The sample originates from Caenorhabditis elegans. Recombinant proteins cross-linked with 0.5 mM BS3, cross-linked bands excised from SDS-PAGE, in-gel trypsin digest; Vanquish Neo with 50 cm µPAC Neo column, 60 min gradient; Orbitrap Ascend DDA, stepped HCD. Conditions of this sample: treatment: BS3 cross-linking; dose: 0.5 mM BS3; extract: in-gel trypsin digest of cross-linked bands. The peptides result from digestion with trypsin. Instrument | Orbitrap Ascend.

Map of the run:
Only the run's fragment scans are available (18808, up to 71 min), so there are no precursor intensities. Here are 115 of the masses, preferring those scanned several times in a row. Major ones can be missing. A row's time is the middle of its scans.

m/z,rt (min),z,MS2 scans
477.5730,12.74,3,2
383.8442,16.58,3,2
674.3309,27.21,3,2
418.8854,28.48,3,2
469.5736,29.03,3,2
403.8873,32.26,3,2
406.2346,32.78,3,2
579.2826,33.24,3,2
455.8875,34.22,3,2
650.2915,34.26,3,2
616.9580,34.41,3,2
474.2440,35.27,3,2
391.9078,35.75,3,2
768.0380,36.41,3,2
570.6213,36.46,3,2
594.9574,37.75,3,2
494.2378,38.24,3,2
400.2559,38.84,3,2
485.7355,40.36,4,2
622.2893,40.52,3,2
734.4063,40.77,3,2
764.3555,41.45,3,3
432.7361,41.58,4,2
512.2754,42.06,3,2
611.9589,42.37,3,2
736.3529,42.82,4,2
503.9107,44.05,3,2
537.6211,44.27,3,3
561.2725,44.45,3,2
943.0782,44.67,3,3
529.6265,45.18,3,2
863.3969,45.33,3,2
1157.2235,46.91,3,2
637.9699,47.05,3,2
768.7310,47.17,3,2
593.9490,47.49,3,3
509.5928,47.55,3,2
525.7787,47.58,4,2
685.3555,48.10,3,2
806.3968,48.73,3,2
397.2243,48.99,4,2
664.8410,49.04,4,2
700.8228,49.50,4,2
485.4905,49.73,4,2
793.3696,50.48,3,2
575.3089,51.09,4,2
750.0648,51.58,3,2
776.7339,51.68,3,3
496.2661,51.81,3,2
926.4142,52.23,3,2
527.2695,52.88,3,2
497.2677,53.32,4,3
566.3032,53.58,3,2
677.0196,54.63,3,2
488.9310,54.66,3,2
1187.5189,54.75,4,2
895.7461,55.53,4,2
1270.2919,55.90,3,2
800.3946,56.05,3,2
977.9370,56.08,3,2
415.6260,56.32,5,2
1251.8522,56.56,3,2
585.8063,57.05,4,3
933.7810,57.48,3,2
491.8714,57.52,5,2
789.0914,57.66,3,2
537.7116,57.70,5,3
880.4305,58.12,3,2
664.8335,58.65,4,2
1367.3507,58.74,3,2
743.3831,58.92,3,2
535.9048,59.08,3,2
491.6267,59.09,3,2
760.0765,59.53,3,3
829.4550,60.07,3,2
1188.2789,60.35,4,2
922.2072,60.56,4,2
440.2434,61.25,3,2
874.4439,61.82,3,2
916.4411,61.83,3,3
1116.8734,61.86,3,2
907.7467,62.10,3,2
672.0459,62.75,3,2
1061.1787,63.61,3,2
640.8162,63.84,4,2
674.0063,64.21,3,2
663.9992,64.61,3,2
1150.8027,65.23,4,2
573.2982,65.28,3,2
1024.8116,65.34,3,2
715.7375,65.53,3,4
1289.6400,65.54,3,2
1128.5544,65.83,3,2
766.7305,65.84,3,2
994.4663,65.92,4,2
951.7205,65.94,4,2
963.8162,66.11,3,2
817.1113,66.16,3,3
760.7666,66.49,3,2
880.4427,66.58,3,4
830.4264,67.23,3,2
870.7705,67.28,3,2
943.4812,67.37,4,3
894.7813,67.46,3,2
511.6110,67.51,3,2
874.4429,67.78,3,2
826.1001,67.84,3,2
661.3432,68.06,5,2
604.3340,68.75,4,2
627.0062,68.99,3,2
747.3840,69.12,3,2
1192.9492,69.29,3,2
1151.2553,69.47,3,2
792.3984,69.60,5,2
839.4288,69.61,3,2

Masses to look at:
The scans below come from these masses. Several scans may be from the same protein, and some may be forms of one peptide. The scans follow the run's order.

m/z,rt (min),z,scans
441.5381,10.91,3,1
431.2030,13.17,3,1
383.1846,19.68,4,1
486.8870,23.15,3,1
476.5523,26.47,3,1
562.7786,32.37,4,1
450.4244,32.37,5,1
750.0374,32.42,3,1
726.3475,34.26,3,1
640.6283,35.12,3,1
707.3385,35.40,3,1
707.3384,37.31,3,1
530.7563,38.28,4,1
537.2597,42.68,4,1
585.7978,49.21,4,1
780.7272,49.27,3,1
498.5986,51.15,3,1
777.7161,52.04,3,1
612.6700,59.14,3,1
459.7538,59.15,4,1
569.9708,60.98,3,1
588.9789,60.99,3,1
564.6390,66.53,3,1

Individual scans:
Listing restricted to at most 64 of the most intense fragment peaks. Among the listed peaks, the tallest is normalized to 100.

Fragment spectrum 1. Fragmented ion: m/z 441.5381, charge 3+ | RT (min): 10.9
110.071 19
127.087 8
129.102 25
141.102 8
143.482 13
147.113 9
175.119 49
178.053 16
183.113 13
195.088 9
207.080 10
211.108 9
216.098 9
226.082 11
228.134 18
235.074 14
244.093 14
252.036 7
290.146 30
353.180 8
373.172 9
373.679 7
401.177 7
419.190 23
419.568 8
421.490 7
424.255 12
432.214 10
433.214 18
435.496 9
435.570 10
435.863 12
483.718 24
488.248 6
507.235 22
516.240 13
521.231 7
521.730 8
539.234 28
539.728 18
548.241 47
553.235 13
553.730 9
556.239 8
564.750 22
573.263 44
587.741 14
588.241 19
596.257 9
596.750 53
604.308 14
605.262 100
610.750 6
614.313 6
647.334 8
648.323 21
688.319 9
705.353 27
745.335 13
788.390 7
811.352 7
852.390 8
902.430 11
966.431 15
What each peak is: 605.262: y9(2+) | 596.750: y9-NH3(2+) | 175.119: y1 | 548.241: y8(2+) | 573.263: y9-CH4SO(2+) | 290.146: y2 | 539.234: y8-H2O(2+) | 705.353: y5 | 483.718: y7(2+) | 419.190: y3 | 228.134: b2 | 539.728: y8-NH3(2+) | 966.431: y7 | 604.308: y4 | 244.093: internal NE | 516.240: y8-CH4SO(2+) | 435.863: parent-NH3(3+) | 902.430: y7-CH4SO | 226.082: internal NE-H2O | 216.098: internal NE-CO | 211.108: b2-NH3 | 596.257: y9-H2O(2+) | 852.390: y6 | 353.180: y5(2+) | 788.390: y6-CH4SO | 401.177: y3-H2O
Top hit: INENM(+15.99)TK(+57.02)EDR - 0.90
Source protein: Condensin complex subunit capg-1 (capg-1, G5EFJ4)

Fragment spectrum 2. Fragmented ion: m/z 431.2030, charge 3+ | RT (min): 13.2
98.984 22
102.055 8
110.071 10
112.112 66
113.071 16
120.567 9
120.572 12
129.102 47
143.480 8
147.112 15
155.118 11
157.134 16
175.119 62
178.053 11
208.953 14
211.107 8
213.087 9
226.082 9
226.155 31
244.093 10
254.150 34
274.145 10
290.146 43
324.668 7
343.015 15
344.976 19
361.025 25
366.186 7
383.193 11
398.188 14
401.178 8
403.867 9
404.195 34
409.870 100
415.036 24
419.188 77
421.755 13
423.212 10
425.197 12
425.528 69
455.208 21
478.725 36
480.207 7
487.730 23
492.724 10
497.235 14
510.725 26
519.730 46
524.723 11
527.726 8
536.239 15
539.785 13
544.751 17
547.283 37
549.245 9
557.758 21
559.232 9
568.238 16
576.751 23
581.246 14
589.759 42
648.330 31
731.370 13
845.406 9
Compared with scan 1, this peptide measures about 31.01 Da lighter. Recurring here: scan 1's y1, y2 and y3.
What each peak is: 409.870: parent-CH4SO(3+) | 419.188: y3 | 425.528: parent-NH3(3+) | 112.112: a1 | 175.119: y1 | 519.730: y8(2+) | 290.146: y2 | 547.283: y4 | 254.150: b2 | 648.330: y5 | 226.155: a2 | 510.725: y8-H2O(2+) | 576.751: y9(2+) | 487.730: y8-CH4SO(2+) | 455.208: y7(2+) | 544.751: y9-CH4SO(2+) | 568.238: y9-NH3(2+) | 497.235: b4 | 398.188: y6(2+) | 731.370: y6-CH4SO | 425.197: parent-H2O(3+) | 383.193: b3 | 423.212: y7-CH4SO(2+) | 274.145: y4(2+) | 244.093: internal NE | 492.724: b8-H2O(2+) | 226.082: internal NE-H2O | 845.406: y7-CH4SO | 102.055: imm. E | 401.178: y3-H2O | 324.668: y5(2+) | 366.186: y6-CH4SO(2+) | 480.207: b4-NH3
Top hit: (+26.02)-INENM(+15.99)TKEDR - 0.85
Source protein: Condensin complex subunit capg-1 (capg-1, G5EFJ4)

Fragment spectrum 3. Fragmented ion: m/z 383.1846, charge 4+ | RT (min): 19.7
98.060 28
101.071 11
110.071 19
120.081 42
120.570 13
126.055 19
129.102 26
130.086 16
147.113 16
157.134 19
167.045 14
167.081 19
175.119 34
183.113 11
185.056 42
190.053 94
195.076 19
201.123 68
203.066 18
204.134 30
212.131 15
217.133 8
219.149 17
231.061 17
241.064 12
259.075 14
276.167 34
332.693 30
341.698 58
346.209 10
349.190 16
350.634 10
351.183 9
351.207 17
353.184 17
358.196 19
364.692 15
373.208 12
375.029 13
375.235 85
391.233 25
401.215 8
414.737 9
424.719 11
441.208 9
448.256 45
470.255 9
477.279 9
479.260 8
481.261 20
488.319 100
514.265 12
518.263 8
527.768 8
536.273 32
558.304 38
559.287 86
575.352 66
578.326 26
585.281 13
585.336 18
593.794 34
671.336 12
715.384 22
What each peak is: 593.794: y10(2+) | 578.326: y5 | 129.102: y1-H2O | 715.384: y6 | 358.196: y6(2+) | 110.071: imm. H | 203.066: a2 | 231.061: b2 | 147.113: y1 | 349.190: y6-H2O(2+) | 130.086: y1-NH3 | 585.281: y10-NH3(2+) | 477.279: y4 | 470.255: y8-H2O(2+) | 414.737: y7(2+) | 527.768: y9-H2O(2+) | 479.260: y8(2+)
Top hit: DDINDEIHTSSRK - 0.99
Source protein: Condensin complex subunit capg-1 (capg-1, G5EFJ4)

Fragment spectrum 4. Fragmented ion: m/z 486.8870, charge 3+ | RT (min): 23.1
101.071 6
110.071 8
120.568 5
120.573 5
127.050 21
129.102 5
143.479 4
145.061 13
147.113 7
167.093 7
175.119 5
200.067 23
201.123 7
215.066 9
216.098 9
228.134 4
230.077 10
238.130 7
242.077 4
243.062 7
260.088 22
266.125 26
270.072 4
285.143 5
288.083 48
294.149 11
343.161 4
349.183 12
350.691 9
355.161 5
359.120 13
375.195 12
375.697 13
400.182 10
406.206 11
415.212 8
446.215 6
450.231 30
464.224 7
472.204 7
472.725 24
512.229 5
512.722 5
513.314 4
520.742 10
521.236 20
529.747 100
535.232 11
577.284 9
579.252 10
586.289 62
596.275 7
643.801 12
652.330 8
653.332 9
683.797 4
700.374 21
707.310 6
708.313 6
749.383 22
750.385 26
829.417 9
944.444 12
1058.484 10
What each peak is: 529.747: y9(2+) | 586.289: y10(2+) | 288.083: b2 | 450.231: y4 | 472.725: y8(2+) | 260.088: a2 | 700.374: y6 | 521.236: y9-NH3(2+) | 359.120: internal NDE | 145.061: a1 | 944.444: y8 | 643.801: y11(2+) | 349.183: y3 | 406.206: y7-H2O(2+) | 294.149: y5(2+) | 520.742: y9-H2O(2+) | 1058.484: y9 | 230.077: internal ND | 577.284: y10-H2O(2+) | 829.417: y7 | 350.691: y6(2+) | 110.071: imm. H | 415.212: y7(2+) | 472.204: internal INDE | 175.119: y1 | 285.143: y5-H2O(2+) | 228.134: internal IN | 270.072: b2-H2O | 343.161: internal DIN
Top hit: D(+57.02)DINDEIHTSSR - 0.45 or (+57.02)-DDINDEIHTSSR - 0.40 or DD(+57.02)INDEIHTSSR - 0.05
Source protein: Condensin complex subunit capg-1 (capg-1, G5EFJ4)

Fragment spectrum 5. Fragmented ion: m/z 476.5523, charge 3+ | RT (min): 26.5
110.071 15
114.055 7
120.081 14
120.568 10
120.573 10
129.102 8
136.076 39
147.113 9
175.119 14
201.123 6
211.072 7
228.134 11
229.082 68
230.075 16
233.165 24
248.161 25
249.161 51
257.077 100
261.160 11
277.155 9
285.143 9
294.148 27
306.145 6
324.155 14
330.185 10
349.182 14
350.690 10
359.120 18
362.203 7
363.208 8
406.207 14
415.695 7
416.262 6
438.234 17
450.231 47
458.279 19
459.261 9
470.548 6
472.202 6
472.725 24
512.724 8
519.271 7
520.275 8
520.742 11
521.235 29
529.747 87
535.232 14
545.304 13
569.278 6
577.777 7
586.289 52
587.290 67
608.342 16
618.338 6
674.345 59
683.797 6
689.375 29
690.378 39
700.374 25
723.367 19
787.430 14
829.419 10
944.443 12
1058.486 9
What each peak is: 257.077: b2 | 529.747: y9(2+) | 229.082: a2 | 587.290: y5 | 586.289: y10(2+) | 450.231: y4 | 521.235: y9-NH3(2+) | 294.148: y5(2+) | 700.374: y6 | 472.725: y8(2+) | 359.120: internal NDE | 230.075: internal ND | 110.071: imm. H | 406.207: y7-H2O(2+) | 175.119: y1 | 349.182: y3 | 944.443: y8 | 228.134: internal IN | 520.742: y9-H2O(2+) | 829.419: y7 | 350.690: y6(2+) | 285.143: y5-H2O(2+) | 1058.486: y9 | 114.055: a1 | 577.777: y10-NH3(2+) | 569.278: y5-H2O | 472.202: internal INDE | 470.548: parent-H2O(3+)
Top hit: (+26.02)-DDINDEIHTSSR - 0.85
Source protein: Condensin complex subunit capg-1 (capg-1, G5EFJ4)

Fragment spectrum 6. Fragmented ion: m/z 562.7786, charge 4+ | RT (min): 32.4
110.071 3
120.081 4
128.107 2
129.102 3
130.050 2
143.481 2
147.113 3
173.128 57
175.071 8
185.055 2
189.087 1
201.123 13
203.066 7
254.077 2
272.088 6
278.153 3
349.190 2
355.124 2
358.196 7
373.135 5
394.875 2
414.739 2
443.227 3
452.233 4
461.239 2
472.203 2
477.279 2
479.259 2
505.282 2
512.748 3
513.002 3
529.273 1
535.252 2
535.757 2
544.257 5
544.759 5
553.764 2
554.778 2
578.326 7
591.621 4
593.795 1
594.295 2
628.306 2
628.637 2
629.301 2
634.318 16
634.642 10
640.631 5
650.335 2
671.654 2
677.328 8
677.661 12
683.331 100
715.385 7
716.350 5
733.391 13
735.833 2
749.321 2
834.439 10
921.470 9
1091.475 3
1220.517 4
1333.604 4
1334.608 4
Against scan 3, the neutral mass is about 718.38 Da heavier. Recurring here: scan 3's y1, y4, y5, y6, y6(2+), y7(2+), y8(2+) and y10(2+).
What each peak is: 683.331: y17(3+) | 173.128: a2 | 201.123: b2 | 175.071: internal SS | 578.326: y5 | 358.196: y6(2+) | 715.385: y6 | 716.350: y18(3+) | 591.621: y15(3+) | 120.081: imm. F | 110.071: imm. H | 512.748: y17(4+) | 129.102: y1-H2O | 147.113: y1 | 513.002: y17(4+)+i | 472.203: internal INDE | 414.739: y7(2+) | 477.279: y4 | 479.259: y8(2+) | 594.295: y10(2+)+i | 349.190: y6-H2O(2+) | 650.335: y11(2+) | 189.087: internal TS | 593.795: y10(2+)
Top hit: TVFQSRDDINDEIHTSSRK - 0.99
Source protein: Condensin complex subunit capg-1 (capg-1, G5EFJ4)

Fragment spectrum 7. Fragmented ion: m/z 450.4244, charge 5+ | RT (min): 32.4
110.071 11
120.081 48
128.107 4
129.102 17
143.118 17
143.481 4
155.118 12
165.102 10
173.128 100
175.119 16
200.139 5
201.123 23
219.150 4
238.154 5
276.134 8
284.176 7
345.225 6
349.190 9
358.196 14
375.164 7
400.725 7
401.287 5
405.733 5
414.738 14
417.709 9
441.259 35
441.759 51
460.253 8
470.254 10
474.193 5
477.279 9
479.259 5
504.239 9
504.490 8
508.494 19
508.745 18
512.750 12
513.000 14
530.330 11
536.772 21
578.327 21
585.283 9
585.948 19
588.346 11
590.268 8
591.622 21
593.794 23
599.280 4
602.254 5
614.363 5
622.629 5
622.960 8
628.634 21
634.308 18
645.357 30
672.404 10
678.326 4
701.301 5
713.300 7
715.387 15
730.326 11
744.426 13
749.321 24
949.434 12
Same neutral mass as scan 6, at another charge and at about the same time. Shared peaks include that scan's y4, y5, y6, y6(2+), y7(2+), y8(2+), y10(2+) and y15(3+).
What each peak is: 173.128: a2 | 120.081: imm. F | 593.794: y10(2+) | 201.123: b2 | 536.772: y9(2+) | 591.622: y15(3+) | 578.327: y5 | 634.308: y16(3+) | 129.102: y1-H2O | 715.387: y6 | 358.196: y6(2+) | 414.738: y7(2+) | 949.434: b8 | 110.071: imm. H | 470.254: y8-H2O(2+) | 477.279: y4 | 349.190: y6-H2O(2+) | 585.283: y10-NH3(2+) | 417.709: b7(2+) | 460.253: y4-NH3 | 276.134: internal FQ | 474.193: internal SRDD | 405.733: y7-H2O(2+) | 479.259: y8(2+)
Top hit: TVFQSRDDINDEIHTSSRK - 0.99
Source protein: Condensin complex subunit capg-1 (capg-1, G5EFJ4)

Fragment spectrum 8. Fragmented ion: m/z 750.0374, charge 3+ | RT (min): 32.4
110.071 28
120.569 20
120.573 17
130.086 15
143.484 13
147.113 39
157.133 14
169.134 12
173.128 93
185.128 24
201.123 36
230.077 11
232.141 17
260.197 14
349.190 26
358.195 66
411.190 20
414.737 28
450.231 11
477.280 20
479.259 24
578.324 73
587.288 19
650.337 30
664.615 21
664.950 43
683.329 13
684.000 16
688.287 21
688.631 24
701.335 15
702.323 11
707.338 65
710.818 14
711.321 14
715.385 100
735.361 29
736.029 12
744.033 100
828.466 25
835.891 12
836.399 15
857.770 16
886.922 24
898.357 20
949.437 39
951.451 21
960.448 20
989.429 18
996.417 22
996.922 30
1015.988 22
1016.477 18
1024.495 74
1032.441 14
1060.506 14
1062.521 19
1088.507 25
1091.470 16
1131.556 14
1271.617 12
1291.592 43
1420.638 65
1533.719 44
Same neutral mass as scan 7, in a different charge state and at about the same time. The peaks in common include scan 7's b2, b8, y4, y5, y6, y6(2+), y7(2+) and y8(2+).
What each peak is: 744.033: parent-H2O(3+) | 715.385: y6 | 173.128: a2 | 1024.495: y17(2+) | 578.324: y5 | 358.195: y6(2+) | 1420.638: b12 | 1533.719: b13 | 1291.592: b11 | 949.437: b8 | 147.113: y1 | 201.123: b2 | 650.337: y11(2+) | 414.737: y7(2+) | 110.071: imm. H | 349.190: y6-H2O(2+) | 828.466: y7 | 479.259: y8(2+) | 886.922: y15(2+) | 1015.988: y17-NH3(2+) | 477.280: y4 | 1062.521: b9 | 836.399: b14(2+)+i | 130.086: y1-NH3 | 711.321: b12(2+)+i | 710.818: b12(2+) | 683.329: y17(3+) | 835.891: b14(2+) | 230.077: internal ND
Top hit: TVFQSRDDINDEIHTSSRK - 0.99
Source protein: Condensin complex subunit capg-1 (capg-1, G5EFJ4)

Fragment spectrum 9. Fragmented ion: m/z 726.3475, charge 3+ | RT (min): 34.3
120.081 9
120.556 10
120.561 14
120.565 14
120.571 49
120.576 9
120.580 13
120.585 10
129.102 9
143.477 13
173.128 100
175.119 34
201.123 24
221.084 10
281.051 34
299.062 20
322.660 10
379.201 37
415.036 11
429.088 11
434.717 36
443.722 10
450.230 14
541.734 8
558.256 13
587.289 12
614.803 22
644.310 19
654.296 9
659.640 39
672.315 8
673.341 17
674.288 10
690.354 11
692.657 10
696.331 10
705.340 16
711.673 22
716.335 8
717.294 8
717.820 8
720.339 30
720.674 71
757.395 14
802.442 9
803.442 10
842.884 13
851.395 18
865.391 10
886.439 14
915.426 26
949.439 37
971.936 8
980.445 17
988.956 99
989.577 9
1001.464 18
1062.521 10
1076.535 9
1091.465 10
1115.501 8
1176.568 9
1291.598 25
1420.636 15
Compared with scan 6, this peptide measures about 71.06 Da lighter. Recurring here: scan 6's b2. Moved by the same mass, divided by the ion's charge: that scan's y6 to 644.310 (y5 here), y6(2+) to 322.660 (y5(2+) here), y7(2+) to 379.201 (y6(2+) here), y8(2+) to 443.722 (y7(2+) here), y10(2+) to 558.256 (y9(2+) here).
What each peak is: 173.128: a2 | 988.956: y16(2+) | 720.674: parent-NH3(3+) | 659.640: y16(3+) | 949.439: b8 | 379.201: y6(2+) | 434.717: y7-H2O(2+) | 175.119: y1 | 720.339: parent-H2O(3+) | 915.426: y15(2+) | 1291.598: b11 | 201.123: b2 | 614.803: y10(2+) | 644.310: y5 | 851.395: y14(2+) | 1001.464: y8 | 980.445: y16-NH3(2+) | 1420.636: b12 | 450.230: y4 | 886.439: y7 | 757.395: y6 | 558.256: y9(2+) | 842.884: y14-NH3(2+) | 443.722: y7(2+) | 1062.521: b9 | 322.660: y5(2+) | 120.081: imm. F | 1176.568: b10 | 1115.501: y9 | 672.315: y11(2+)
Top hit: TVFQSRDDINDEIH(+57.02)TSSR - 0.90
Source protein: Condensin complex subunit capg-1 (capg-1, G5EFJ4)

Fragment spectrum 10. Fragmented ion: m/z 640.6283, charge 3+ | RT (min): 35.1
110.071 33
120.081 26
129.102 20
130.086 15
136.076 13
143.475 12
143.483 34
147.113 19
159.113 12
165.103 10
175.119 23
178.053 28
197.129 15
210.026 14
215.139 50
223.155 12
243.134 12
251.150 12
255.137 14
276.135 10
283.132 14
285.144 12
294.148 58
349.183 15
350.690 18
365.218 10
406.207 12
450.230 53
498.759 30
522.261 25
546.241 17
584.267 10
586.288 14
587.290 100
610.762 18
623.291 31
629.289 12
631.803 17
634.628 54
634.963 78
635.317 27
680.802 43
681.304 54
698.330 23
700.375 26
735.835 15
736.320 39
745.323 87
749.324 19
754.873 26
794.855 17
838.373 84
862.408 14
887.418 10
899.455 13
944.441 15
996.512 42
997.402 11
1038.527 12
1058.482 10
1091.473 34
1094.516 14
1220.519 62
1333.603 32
Against scan 5, the neutral mass is about 492.23 Da heavier. Shared peaks include that scan's y4, y5, y5(2+), y6, y6(2+), y8, y9 and y10(2+).
What each peak is: 587.290: y5 | 634.963: parent-NH3(3+) | 1220.519: b10 | 294.148: y5(2+) | 634.628: parent-H2O(3+) | 450.230: y4 | 215.139: internal EI-CO | 1091.473: b9 | 110.071: imm. H | 1333.603: b11 | 120.081: imm. F | 700.375: y6 | 175.119: y1 | 749.324: b6 | 610.762: b10(2+) | 350.690: y6(2+) | 546.241: b9(2+) | 944.441: y8 | 735.835: b12(2+) | 349.183: y3 | 862.408: b7 | 586.288: y10(2+) | 285.144: y5-H2O(2+) | 406.207: y7-H2O(2+) | 243.134: internal EI | 251.150: internal IH | 223.155: internal IH-CO | 1058.482: y9 | 276.135: b2
Top hit: FQSRDDINDEIHTSSR - 0.90
Source protein: Condensin complex subunit capg-1 (capg-1, G5EFJ4)

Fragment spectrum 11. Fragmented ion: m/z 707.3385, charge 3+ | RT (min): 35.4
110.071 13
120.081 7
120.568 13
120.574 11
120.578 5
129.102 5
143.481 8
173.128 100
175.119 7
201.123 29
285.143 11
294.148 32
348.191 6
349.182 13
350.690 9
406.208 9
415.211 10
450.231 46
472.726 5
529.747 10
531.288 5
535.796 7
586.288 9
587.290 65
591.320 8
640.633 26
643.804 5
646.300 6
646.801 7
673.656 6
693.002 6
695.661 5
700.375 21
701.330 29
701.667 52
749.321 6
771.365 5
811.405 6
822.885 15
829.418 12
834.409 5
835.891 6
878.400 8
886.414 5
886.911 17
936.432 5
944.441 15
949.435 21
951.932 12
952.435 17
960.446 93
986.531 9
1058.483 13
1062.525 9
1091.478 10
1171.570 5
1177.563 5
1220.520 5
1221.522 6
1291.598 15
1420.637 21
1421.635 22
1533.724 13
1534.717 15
Compared with scan 9, this peptide measures about 57.03 Da lighter. Recurring here: scan 9's b2, b8, b9, b11, b12, y1 and y4. Moved by the same mass, divided by the ion's charge: that scan's y5 to 587.290, y5(2+) to 294.148, y6 to 700.375, y6(2+) to 350.690, y7 to 829.418.
What each peak is: 173.128: a2 | 960.446: y16(2+) | 587.290: y5 | 701.667: parent-NH3(3+) | 450.231: y4 | 294.148: y5(2+) | 201.123: b2 | 640.633: y16(3+) | 1421.635: b12+i | 700.375: y6 | 1420.637: b12 | 949.435: b8 | 952.435: y16-NH3(2+)+i | 886.911: y15(2+) | 944.441: y8 | 1291.598: b11 | 1534.717: b13+i | 822.885: y14(2+) | 1533.724: b13 | 349.182: y3 | 1058.483: y9 | 110.071: imm. H | 829.418: y7 | 951.932: y16-NH3(2+) | 285.143: y5-H2O(2+) | 529.747: y9(2+) | 415.211: y7(2+) | 350.690: y6(2+) | 406.208: y7-H2O(2+) | 1062.525: b9 | 586.288: y10(2+) | 878.400: y15-NH3(2+) | 646.801: b11(2+)+i | 120.081: imm. F | 175.119: y1 | 835.891: b14(2+) | 646.300: b11(2+) | 811.405: y7-H2O | 348.191: b3 | 673.656: y17(3+) | 834.409: b7 | 1171.570: y10 | 886.414: b15(2+) | 643.804: y11(2+) | 472.726: y8(2+)
Top hit: TVFQSRDDINDEIHTSSR - 0.99
Source protein: Condensin complex subunit capg-1 (capg-1, G5EFJ4)

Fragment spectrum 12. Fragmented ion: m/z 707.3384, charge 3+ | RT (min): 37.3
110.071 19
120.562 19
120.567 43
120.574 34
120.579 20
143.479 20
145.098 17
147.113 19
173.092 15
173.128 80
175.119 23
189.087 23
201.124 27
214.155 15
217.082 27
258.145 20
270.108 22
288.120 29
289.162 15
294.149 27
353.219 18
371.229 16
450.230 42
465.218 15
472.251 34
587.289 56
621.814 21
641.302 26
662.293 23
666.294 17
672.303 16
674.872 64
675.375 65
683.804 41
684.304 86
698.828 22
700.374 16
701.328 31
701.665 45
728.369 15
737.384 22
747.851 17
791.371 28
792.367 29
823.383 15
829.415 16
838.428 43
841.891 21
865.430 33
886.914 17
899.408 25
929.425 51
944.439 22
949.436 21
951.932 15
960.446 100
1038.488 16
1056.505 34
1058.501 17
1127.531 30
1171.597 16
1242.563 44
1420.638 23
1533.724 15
Same precursor as scan 11, but 2 min later. Shared peaks include scan 11's y5, y5(2+), y6, y7, y8, y9, y15(2+) and y16(2+).
What each peak is: 960.446: y16(2+) | 173.128: a2 | 587.289: y5 | 701.665: parent-NH3(3+) | 450.230: y4 | 294.149: y5(2+) | 201.124: b2 | 1420.638: b12 | 175.119: y1 | 944.439: y8 | 949.436: b8 | 110.071: imm. H | 886.914: y15(2+) | 1058.501: y9 | 700.374: y6 | 829.415: y7 | 1533.724: b13 | 951.932: y16-NH3(2+)
Top hit: TVFQSRDDINDEIHTSSR - 0.99
Source protein: Condensin complex subunit capg-1 (capg-1, G5EFJ4)

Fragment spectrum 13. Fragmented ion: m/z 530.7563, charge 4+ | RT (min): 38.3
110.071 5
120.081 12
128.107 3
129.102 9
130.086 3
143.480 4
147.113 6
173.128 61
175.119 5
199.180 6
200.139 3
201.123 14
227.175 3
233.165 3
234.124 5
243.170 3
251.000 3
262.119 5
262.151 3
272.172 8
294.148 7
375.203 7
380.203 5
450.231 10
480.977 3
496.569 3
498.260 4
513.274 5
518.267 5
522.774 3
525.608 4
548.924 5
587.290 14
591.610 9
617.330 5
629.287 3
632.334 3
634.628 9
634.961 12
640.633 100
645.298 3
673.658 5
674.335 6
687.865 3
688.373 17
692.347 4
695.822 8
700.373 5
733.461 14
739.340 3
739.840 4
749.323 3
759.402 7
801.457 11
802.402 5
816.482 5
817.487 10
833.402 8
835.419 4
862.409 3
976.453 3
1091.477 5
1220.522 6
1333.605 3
The same neutral mass as scan 11, in a different charge state, but 3 min later. Shared peaks include that scan's b2, y1, y4, y5, y5(2+), y6, y16(3+) and y17(3+).
What each peak is: 640.633: y16(3+) | 173.128: a2 | 201.123: b2 | 587.290: y5 | 120.081: imm. F | 450.231: y4 | 591.610: y15(3+) | 375.203: internal VFQ | 294.148: y5(2+) | 548.924: y14(3+) | 110.071: imm. H | 175.119: y1 | 700.373: y6 | 673.658: y17(3+) | 262.151: y2
Top hit: TVFQSRDDINDEIHTSSR - 0.99
Source protein: Condensin complex subunit capg-1 (capg-1, G5EFJ4)

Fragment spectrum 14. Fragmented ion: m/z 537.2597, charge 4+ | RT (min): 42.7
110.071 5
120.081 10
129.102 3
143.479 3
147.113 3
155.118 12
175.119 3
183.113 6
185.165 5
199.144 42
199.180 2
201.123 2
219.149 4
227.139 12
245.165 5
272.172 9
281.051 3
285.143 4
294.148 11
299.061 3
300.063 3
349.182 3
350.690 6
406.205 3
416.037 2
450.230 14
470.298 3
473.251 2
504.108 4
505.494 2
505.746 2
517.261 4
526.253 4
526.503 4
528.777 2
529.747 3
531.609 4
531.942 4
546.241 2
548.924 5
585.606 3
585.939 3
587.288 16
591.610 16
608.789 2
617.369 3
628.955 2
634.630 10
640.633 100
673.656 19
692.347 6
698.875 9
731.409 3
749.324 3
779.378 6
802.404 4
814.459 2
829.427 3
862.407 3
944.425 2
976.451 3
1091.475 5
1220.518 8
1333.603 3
Relative to scan 13, the neutral mass is about 26.01 Da heavier. Shared peaks include scan 13's y1, y4, y5, y5(2+), y14(3+), y15(3+), y16(3+) and y17(3+). Moved by the same mass: that scan's b2 to 227.139.
What each peak is: 640.633: y16(3+) | 199.144: a2 | 673.656: y17(3+) | 587.288: y5 | 591.610: y15(3+) | 450.230: y4 | 227.139: b2 | 294.148: y5(2+) | 120.081: imm. F | 350.690: y6(2+) | 110.071: imm. H | 548.924: y14(3+) | 285.143: y5-H2O(2+) | 406.205: y7-H2O(2+) | 175.119: y1 | 349.182: y3 | 529.747: y9(2+) | 505.746: y17(4+)+i | 505.494: y17(4+)
Top hit: (+26.02)-TVFQSRDDINDEIHTSSR - 0.70
Source protein: Condensin complex subunit capg-1 (capg-1, G5EFJ4), if the peptide is right

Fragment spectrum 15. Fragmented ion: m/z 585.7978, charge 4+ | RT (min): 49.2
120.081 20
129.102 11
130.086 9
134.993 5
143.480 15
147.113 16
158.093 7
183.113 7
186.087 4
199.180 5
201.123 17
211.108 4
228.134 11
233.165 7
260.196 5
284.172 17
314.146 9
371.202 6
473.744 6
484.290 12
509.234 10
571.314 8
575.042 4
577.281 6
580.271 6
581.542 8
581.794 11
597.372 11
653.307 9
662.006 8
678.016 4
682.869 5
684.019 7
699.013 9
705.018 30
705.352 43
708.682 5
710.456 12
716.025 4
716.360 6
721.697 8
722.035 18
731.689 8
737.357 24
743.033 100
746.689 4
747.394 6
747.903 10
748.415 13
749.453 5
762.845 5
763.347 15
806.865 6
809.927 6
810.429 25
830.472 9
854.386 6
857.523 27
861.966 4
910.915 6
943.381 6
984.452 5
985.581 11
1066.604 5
What each peak is: 743.033: y19(3+) | 705.352: y18(3+)+i | 705.018: y18(3+) | 120.081: imm. F | 147.113: y1 | 129.102: y1-H2O | 228.134: b2 | 581.794: parent-NH3(4+)+i | 747.903: y13(2+)+i | 130.086: y1-NH3 | 662.006: y17(3+) | 581.542: parent-NH3(4+) | 747.394: y13(2+) | 910.915: b16(2+) | 260.196: y2 | 749.453: y7 | 682.869: y12(2+) | 861.966: y15(2+) | 211.108: b2-NH3
Top hit: INENM(+15.99)TKEDRAC(+57.02)ISAALFIK - 0.99
Source protein: Condensin complex subunit capg-1 (capg-1, G5EFJ4)

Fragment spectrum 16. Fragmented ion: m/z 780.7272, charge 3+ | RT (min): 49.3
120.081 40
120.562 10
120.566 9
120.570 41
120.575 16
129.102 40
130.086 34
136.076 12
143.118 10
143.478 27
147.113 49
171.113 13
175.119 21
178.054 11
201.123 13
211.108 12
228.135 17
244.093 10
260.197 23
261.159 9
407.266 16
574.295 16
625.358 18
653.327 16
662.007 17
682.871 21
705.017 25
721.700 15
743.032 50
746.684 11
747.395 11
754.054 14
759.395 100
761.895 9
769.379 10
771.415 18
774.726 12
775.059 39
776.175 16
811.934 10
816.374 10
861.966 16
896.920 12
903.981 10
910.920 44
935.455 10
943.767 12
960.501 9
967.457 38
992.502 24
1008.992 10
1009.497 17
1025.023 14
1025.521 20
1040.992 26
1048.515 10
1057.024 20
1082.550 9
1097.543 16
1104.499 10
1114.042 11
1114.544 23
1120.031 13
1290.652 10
Same neutral mass as scan 15, in a different charge state and at about the same time. Shared peaks include scan 15's y1, y2, y12(2+), y13(2+), y15(2+), y17(3+), y18(3+) and y19(3+).
What each peak is: 759.395: parent-CH4SO(3+) | 743.032: y19(3+) | 147.113: y1 | 910.920: b16(2+) | 129.102: y1-H2O | 120.081: imm. F | 775.059: parent-NH3(3+) | 967.457: b17(2+) | 130.086: y1-NH3 | 1040.992: b18(2+) | 705.017: y18(3+) | 992.502: y17(2+) | 260.197: y2 | 1114.544: y19(2+)+i | 682.871: y12(2+) | 1025.521: y18-CH4SO(2+)+i | 1057.024: y18(2+) | 625.358: y11(2+) | 662.007: y17(3+) | 228.135: b2 | 1097.543: b19(2+) | 407.266: y3 | 861.966: y15(2+) | 1025.023: y18-CH4SO(2+) | 211.108: b2-NH3 | 774.726: parent-H2O(3+) | 747.395: y13(2+) | 1114.042: y19(2+) | 1048.515: y18-NH3(2+) | 960.501: y17-CH4SO(2+)
Top hit: INENM(+15.99)TKEDRAC(+57.02)ISAALFIK - 0.99
Source protein: Condensin complex subunit capg-1 (capg-1, G5EFJ4)

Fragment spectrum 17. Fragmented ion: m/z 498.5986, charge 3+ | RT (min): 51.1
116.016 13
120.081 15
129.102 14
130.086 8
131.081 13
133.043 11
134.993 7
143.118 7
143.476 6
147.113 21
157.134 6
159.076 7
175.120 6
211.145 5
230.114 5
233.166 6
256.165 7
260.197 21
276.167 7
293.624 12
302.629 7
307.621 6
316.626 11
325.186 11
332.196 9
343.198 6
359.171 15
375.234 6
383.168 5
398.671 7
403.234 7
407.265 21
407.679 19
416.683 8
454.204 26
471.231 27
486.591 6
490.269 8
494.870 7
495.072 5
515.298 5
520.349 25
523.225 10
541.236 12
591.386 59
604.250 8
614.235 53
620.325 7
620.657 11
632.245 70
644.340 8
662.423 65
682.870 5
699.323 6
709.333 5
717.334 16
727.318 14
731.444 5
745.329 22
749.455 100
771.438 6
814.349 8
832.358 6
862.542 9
Relative to scan 16, the neutral mass is about 846.39 Da lighter. The peaks in common include scan 16's y1, y2, y3 and y12(2+).
What each peak is: 749.455: y7 | 632.245: b5 | 662.423: y6 | 591.386: y5 | 614.235: b5-H2O | 454.204: b4-H2O | 520.349: y4 | 745.329: b6 | 407.265: y3 | 260.197: y2 | 147.113: y1 | 407.679: b7-H2O(2+) | 717.334: a6 | 120.081: imm. F | 129.102: y1-H2O | 727.318: b6-H2O | 131.081: internal SA-CO | 316.626: b5(2+) | 133.043: imm. C(cam) | 332.196: internal ALF | 862.542: y8 | 814.349: b7-H2O | 130.086: y1-NH3 | 604.250: a5 | 416.683: b7(2+) | 159.076: internal SA | 403.234: internal AALF | 256.165: internal AAL | 832.358: b7 | 343.198: internal ISAA | 307.621: b5-H2O(2+) | 375.234: y7(2+) | 682.870: y12(2+) | 230.114: internal SAA | 383.168: b3-H2O | 731.444: y7-H2O
Top hit: EDRAC(+57.02)ISAALFIK - 0.99
Source protein: Condensin complex subunit capg-1 (capg-1, G5EFJ4)

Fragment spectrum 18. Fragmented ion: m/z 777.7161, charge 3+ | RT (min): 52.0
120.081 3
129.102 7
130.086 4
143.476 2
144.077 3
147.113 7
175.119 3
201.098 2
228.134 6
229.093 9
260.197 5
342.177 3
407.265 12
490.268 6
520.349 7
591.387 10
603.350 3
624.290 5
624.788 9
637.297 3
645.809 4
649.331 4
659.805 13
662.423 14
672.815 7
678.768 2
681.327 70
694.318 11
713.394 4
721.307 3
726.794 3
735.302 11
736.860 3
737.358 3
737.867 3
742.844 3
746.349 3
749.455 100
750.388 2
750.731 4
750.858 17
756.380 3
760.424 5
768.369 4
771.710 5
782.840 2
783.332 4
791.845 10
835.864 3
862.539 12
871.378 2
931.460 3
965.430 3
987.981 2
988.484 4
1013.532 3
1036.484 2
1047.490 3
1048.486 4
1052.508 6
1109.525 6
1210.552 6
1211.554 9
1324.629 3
Against scan 16, this peptide measures about 9.03 Da lighter. Recurring here: that scan's b2, y1, y2 and y3. Moved by the same mass, divided by the ion's charge: that scan's y17(2+) to 987.981, y18(2+) to 1052.508, y19(2+) to 1109.525.
What each peak is: 749.455: y7 | 662.423: y6 | 659.805: b11(2+) | 407.265: y3 | 862.539: y8 | 735.302: b12(2+) | 791.845: b13(2+) | 591.387: y5 | 520.349: y4 | 129.102: y1-H2O | 147.113: y1 | 228.134: b2 | 1052.508: y18(2+) | 1109.525: y19(2+) | 260.197: y2 | 771.710: parent-H2O(3+) | 624.290: b10(2+) | 783.332: b13-NH3(2+) | 988.484: y17(2+)+i | 130.086: y1-NH3 | 120.081: imm. F | 1013.532: y9 | 756.380: parent-CH4SO(3+) | 726.794: b12-NH3(2+) | 782.840: b13-H2O(2+) | 987.981: y17(2+)
Top hit: INENM(+15.99)TKEDRAC(+47.98)ISAALFIK - 0.90
Source protein: Condensin complex subunit capg-1 (capg-1, G5EFJ4)

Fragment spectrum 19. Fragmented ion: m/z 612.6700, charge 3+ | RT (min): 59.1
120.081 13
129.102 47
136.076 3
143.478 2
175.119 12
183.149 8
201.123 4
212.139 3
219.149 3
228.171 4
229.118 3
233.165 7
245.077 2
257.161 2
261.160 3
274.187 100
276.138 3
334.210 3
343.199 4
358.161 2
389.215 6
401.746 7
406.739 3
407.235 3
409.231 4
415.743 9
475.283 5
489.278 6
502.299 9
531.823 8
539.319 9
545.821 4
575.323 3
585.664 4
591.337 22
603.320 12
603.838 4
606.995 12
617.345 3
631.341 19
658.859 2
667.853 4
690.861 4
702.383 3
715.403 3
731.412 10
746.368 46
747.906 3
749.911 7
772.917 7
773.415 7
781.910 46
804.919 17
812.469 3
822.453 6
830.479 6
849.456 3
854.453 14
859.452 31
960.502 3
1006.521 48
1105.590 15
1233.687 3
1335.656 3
What each peak is: 274.187: y2 | 1006.521: y8 | 746.368: y6 | 781.910: b13(2+) | 859.452: y7 | 591.337: parent-CH4SO(3+) | 631.341: y5 | 804.919: y13(2+) | 1105.590: y9 | 854.453: y14(2+) | 120.081: imm. F | 175.119: y1 | 606.995: parent-NH3(3+) | 603.320: b5 | 731.412: b6 | 502.299: y4 | 415.743: b7(2+) | 539.319: b5-CH4SO | 773.415: y13-CH4SO(2+)+i | 772.917: y13-CH4SO(2+) | 233.165: internal FL-CO | 830.479: b7 | 389.215: y3 | 822.453: y14-CH4SO(2+) | 489.278: b8(2+) | 545.821: b9(2+) | 343.199: b3 | 228.171: b2 | 667.853: b11(2+) | 201.123: internal DL-CO | 690.861: y11(2+) | 229.118: internal DL | 276.138: internal M(+15.99)K | 406.739: b7-H2O(2+) | 1233.687: y10 | 617.345: y10(2+) | 261.160: internal FL | 812.469: b7-H2O | 575.323: a5 | 407.235: b7-NH3(2+) | 658.859: y11-CH4SO(2+) | 257.161: y2-NH3 | 358.161: internal LDE | 245.077: internal DE
Top hit: KVDLM(+15.99)KVFLDEIDVR - 0.99
Source protein: Condensin complex subunit capg-1 (capg-1, G5EFJ4)

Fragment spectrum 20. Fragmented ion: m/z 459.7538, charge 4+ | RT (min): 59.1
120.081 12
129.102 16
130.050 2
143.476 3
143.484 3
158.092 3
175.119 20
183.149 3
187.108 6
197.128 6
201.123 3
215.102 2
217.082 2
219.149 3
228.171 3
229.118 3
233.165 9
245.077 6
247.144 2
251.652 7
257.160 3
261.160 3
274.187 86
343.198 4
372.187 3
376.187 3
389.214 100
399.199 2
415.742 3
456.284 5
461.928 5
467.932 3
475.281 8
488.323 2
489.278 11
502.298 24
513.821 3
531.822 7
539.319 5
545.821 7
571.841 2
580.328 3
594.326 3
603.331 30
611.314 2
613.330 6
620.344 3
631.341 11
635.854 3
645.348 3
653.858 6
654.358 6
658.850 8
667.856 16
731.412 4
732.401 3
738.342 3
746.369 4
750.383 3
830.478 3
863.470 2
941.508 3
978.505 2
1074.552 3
The same neutral mass as scan 19, at another charge and at about the same time. Recurring here: scan 19's b9(2+), b11(2+), y1, y2, y3, y4, y5 and y6.
What each peak is: 389.214: y3 | 274.187: y2 | 603.331: b10(2+) | 502.298: y4 | 175.119: y1 | 667.856: b11(2+) | 120.081: imm. F | 489.278: b8(2+) | 631.341: y5 | 233.165: internal FL-CO | 658.850: b11-H2O(2+) | 545.821: b9(2+) | 251.652: y4(2+) | 613.330: y5-H2O | 245.077: internal DE | 187.108: internal VD-CO | 539.319: b5-CH4SO | 456.284: b4 | 746.369: y6 | 343.198: b3 | 731.412: b6 | 830.478: b7 | 415.742: b7(2+) | 158.092: y1-NH3 | 257.160: y2-NH3 | 229.118: internal DL | 594.326: b10-H2O(2+) | 219.149: internal VF-CO | 261.160: internal FL | 376.187: internal FLD | 228.171: b2 | 201.123: internal DL-CO | 372.187: y3-NH3 | 247.144: internal VF | 215.102: internal VD | 217.082: internal DE-CO | 488.323: internal KVFL
Top hit: KVDLM(+15.99)KVFLDEIDVR - 0.99
Source protein: Condensin complex subunit capg-1 (capg-1, G5EFJ4)

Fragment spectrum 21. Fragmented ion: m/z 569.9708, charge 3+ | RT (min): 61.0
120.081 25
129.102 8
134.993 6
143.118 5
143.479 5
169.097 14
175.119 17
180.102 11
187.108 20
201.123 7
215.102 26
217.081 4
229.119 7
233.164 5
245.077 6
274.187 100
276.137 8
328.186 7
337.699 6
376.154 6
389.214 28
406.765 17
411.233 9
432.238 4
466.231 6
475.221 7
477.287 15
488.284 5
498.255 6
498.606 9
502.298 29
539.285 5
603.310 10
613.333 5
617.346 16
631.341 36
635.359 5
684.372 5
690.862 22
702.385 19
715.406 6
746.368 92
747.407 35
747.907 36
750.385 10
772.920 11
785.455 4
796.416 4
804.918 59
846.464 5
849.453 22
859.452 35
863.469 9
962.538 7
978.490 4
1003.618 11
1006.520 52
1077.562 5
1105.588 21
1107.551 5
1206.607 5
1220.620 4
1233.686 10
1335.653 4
Relative to scan 20, the neutral mass is about 128.10 Da lighter. Shared peaks include scan 20's y1, y2, y3, y4, y5 and y6. Shifted by that mass, divided by the ion's charge: scan 20's b3 to 215.102 (b2 here), b4 to 328.186 (b3 here), b7 to 702.385 (b6 here), b10(2+) to 539.285 (b9(2+) here).
What each peak is: 274.187: y2 | 746.368: y6 | 804.918: y13(2+) | 1006.520: y8 | 631.341: y5 | 747.907: y12(2+)+i | 747.407: y12(2+) | 859.452: y7 | 502.298: y4 | 389.214: y3 | 215.102: b2 | 120.081: imm. F | 849.453: b7 | 690.862: y11(2+) | 1105.588: y9 | 187.108: a2 | 702.385: b6 | 175.119: y1 | 617.346: y10(2+) | 772.920: y13-CH4SO(2+) | 1233.686: y10 | 498.606: y12(3+) | 276.137: internal M(+15.99)K | 475.221: b4 | 201.123: internal DL-CO | 962.538: b8 | 229.119: internal DL | 328.186: b3 | 245.077: internal DE | 376.154: internal DLM(+15.99) | 715.406: y12-CH4SO(2+) | 684.372: b6-H2O | 1077.562: b9 | 1206.607: b10 | 539.285: b9(2+) | 613.333: y5-H2O | 217.081: internal DE-CO | 785.455: b7-CH4SO
Top hit: VDLM(+15.99)KVFLDEIDVR - 0.99
Source protein: Condensin complex subunit capg-1 (capg-1, G5EFJ4)

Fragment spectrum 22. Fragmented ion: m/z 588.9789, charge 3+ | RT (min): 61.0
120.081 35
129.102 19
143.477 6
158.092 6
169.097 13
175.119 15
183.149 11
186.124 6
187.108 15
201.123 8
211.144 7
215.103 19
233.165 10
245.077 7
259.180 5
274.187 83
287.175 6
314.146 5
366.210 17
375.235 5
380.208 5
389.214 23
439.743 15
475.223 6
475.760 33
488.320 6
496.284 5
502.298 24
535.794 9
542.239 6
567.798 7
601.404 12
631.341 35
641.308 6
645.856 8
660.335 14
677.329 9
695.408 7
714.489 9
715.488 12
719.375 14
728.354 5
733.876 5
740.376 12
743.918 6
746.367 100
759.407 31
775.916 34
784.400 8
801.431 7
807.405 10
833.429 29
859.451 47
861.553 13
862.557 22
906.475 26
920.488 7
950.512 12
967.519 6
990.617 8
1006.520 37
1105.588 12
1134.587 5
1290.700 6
Compared with scan 21, this peptide measures about 57.02 Da heavier. The peaks in common include scan 21's y2, y3, y4, y5, y6, y7, y8 and y9. Moved by the same mass, divided by the ion's charge: scan 21's b6 to 759.407, b7 to 906.475, b9 to 1134.587, b9(2+) to 567.798, y10 to 1290.700.
What each peak is: 746.367: y6 | 274.187: y2 | 859.451: y7 | 1006.520: y8 | 631.341: y5 | 120.081: imm. F | 775.916: y12(2+) | 759.407: b6 | 833.429: y13(2+) | 906.475: b7 | 502.298: y4 | 389.214: y3 | 215.103: b2 | 175.119: y1 | 187.108: a2 | 719.375: y11(2+) | 660.335: b5 | 1105.588: y9 | 645.856: y10(2+) | 801.431: y13-CH4SO(2+) | 695.408: b6-CH4SO | 567.798: b9(2+) | 245.077: internal DE | 475.223: b4 | 743.918: y12-CH4SO(2+) | 158.092: y1-NH3 | 1290.700: y10 | 728.354: y6-H2O | 380.208: b6(2+) | 1134.587: b9
Top hit: VDLM(+15.99)K(+57.02)VFLDEIDVR - 0.90
Source protein: Condensin complex subunit capg-1 (capg-1, G5EFJ4)

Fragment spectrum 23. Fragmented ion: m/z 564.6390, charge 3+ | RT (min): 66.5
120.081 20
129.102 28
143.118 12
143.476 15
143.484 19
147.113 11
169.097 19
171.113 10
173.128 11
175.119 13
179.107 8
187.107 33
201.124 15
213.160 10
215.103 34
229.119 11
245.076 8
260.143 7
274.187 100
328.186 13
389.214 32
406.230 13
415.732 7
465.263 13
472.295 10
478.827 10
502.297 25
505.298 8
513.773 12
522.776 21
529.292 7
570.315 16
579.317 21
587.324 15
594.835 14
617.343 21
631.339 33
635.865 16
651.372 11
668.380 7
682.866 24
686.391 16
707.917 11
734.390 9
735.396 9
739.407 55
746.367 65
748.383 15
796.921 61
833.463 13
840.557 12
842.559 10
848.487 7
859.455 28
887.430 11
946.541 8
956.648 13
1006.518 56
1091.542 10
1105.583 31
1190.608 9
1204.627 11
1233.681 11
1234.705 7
Compared with scan 21, this peptide measures about 16.00 Da lighter. Recurring here: scan 21's y4, y5, y6, y7, y8, y9, y10 and y10(2+). Moved by the same mass, divided by the ion's charge: that scan's b6 to 686.391, b7 to 833.463, b8 to 946.541, b10 to 1190.608, y11(2+) to 682.866.
What each peak is: 274.187: y2 | 746.367: y6 | 796.921: y13(2+) | 1006.518: y8 | 739.407: y12(2+) | 215.103: b2 | 631.339: y5 | 187.107: a2 | 389.214: y3 | 1105.583: y9 | 859.455: y7 | 502.297: y4 | 682.866: y11(2+) | 522.776: b9-NH3(2+) | 617.343: y10(2+) | 120.081: imm. F | 686.391: b6 | 201.124: internal DL-CO | 587.324: b5 | 833.463: b7 | 175.119: y1 | 328.186: b3 | 465.263: b8-NH3(2+) | 229.119: internal DL | 1233.681: y10 | 472.295: internal LMKV | 1190.608: b10 | 245.076: internal DE | 946.541: b8 | 260.143: internal MK | 668.380: b6-H2O
Top hit: VDLMKVFLDEIDVR - 0.99
Source protein: Condensin complex subunit capg-1 (capg-1, G5EFJ4)

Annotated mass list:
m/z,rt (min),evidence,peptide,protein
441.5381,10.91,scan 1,INENM(+15.99)TK(+57.02)EDR,capg-1
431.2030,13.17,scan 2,(+26.02)-INENM(+15.99)TKEDR,capg-1
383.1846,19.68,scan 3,DDINDEIHTSSRK,capg-1
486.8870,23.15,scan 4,D(+57.02)DINDEIHTSSR (site uncertain),capg-1
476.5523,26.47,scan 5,(+26.02)-DDINDEIHTSSR,capg-1
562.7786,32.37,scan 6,TVFQSRDDINDEIHTSSRK,capg-1
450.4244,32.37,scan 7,TVFQSRDDINDEIHTSSRK,capg-1
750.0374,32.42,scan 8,TVFQSRDDINDEIHTSSRK,capg-1
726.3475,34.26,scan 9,TVFQSRDDINDEIH(+57.02)TSSR,capg-1
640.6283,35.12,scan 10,FQSRDDINDEIHTSSR,capg-1
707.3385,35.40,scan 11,TVFQSRDDINDEIHTSSR,capg-1
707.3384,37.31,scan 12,TVFQSRDDINDEIHTSSR,capg-1
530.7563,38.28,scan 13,TVFQSRDDINDEIHTSSR,capg-1
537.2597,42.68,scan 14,(+26.02)-TVFQSRDDINDEIHTSSR (uncertain),"capg-1, if the peptide is right"
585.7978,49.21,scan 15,INENM(+15.99)TKEDRAC(+57.02)ISAALFIK,capg-1
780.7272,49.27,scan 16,INENM(+15.99)TKEDRAC(+57.02)ISAALFIK,capg-1
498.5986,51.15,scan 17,EDRAC(+57.02)ISAALFIK,capg-1
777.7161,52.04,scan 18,INENM(+15.99)TKEDRAC(+47.98)ISAALFIK,capg-1
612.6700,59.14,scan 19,KVDLM(+15.99)KVFLDEIDVR,capg-1
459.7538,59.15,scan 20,KVDLM(+15.99)KVFLDEIDVR,capg-1
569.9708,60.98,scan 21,VDLM(+15.99)KVFLDEIDVR,capg-1
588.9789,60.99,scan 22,VDLM(+15.99)K(+57.02)VFLDEIDVR,capg-1
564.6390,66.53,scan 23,VDLMKVFLDEIDVR,capg-1

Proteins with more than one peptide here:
- Scans 1, 2, 3, 4, 5, 6, 7, 8, 9, 10, 11, 12, 13, 15, 16, 17, 18, 19, 20, 21, 22 and 23: 10 peptides of Condensin complex subunit capg-1 (capg-1, G5EFJ4). These scans cover residues 64-83, 92-110 and 125-139 of its 1153 residues. Scan 14 may belong here too.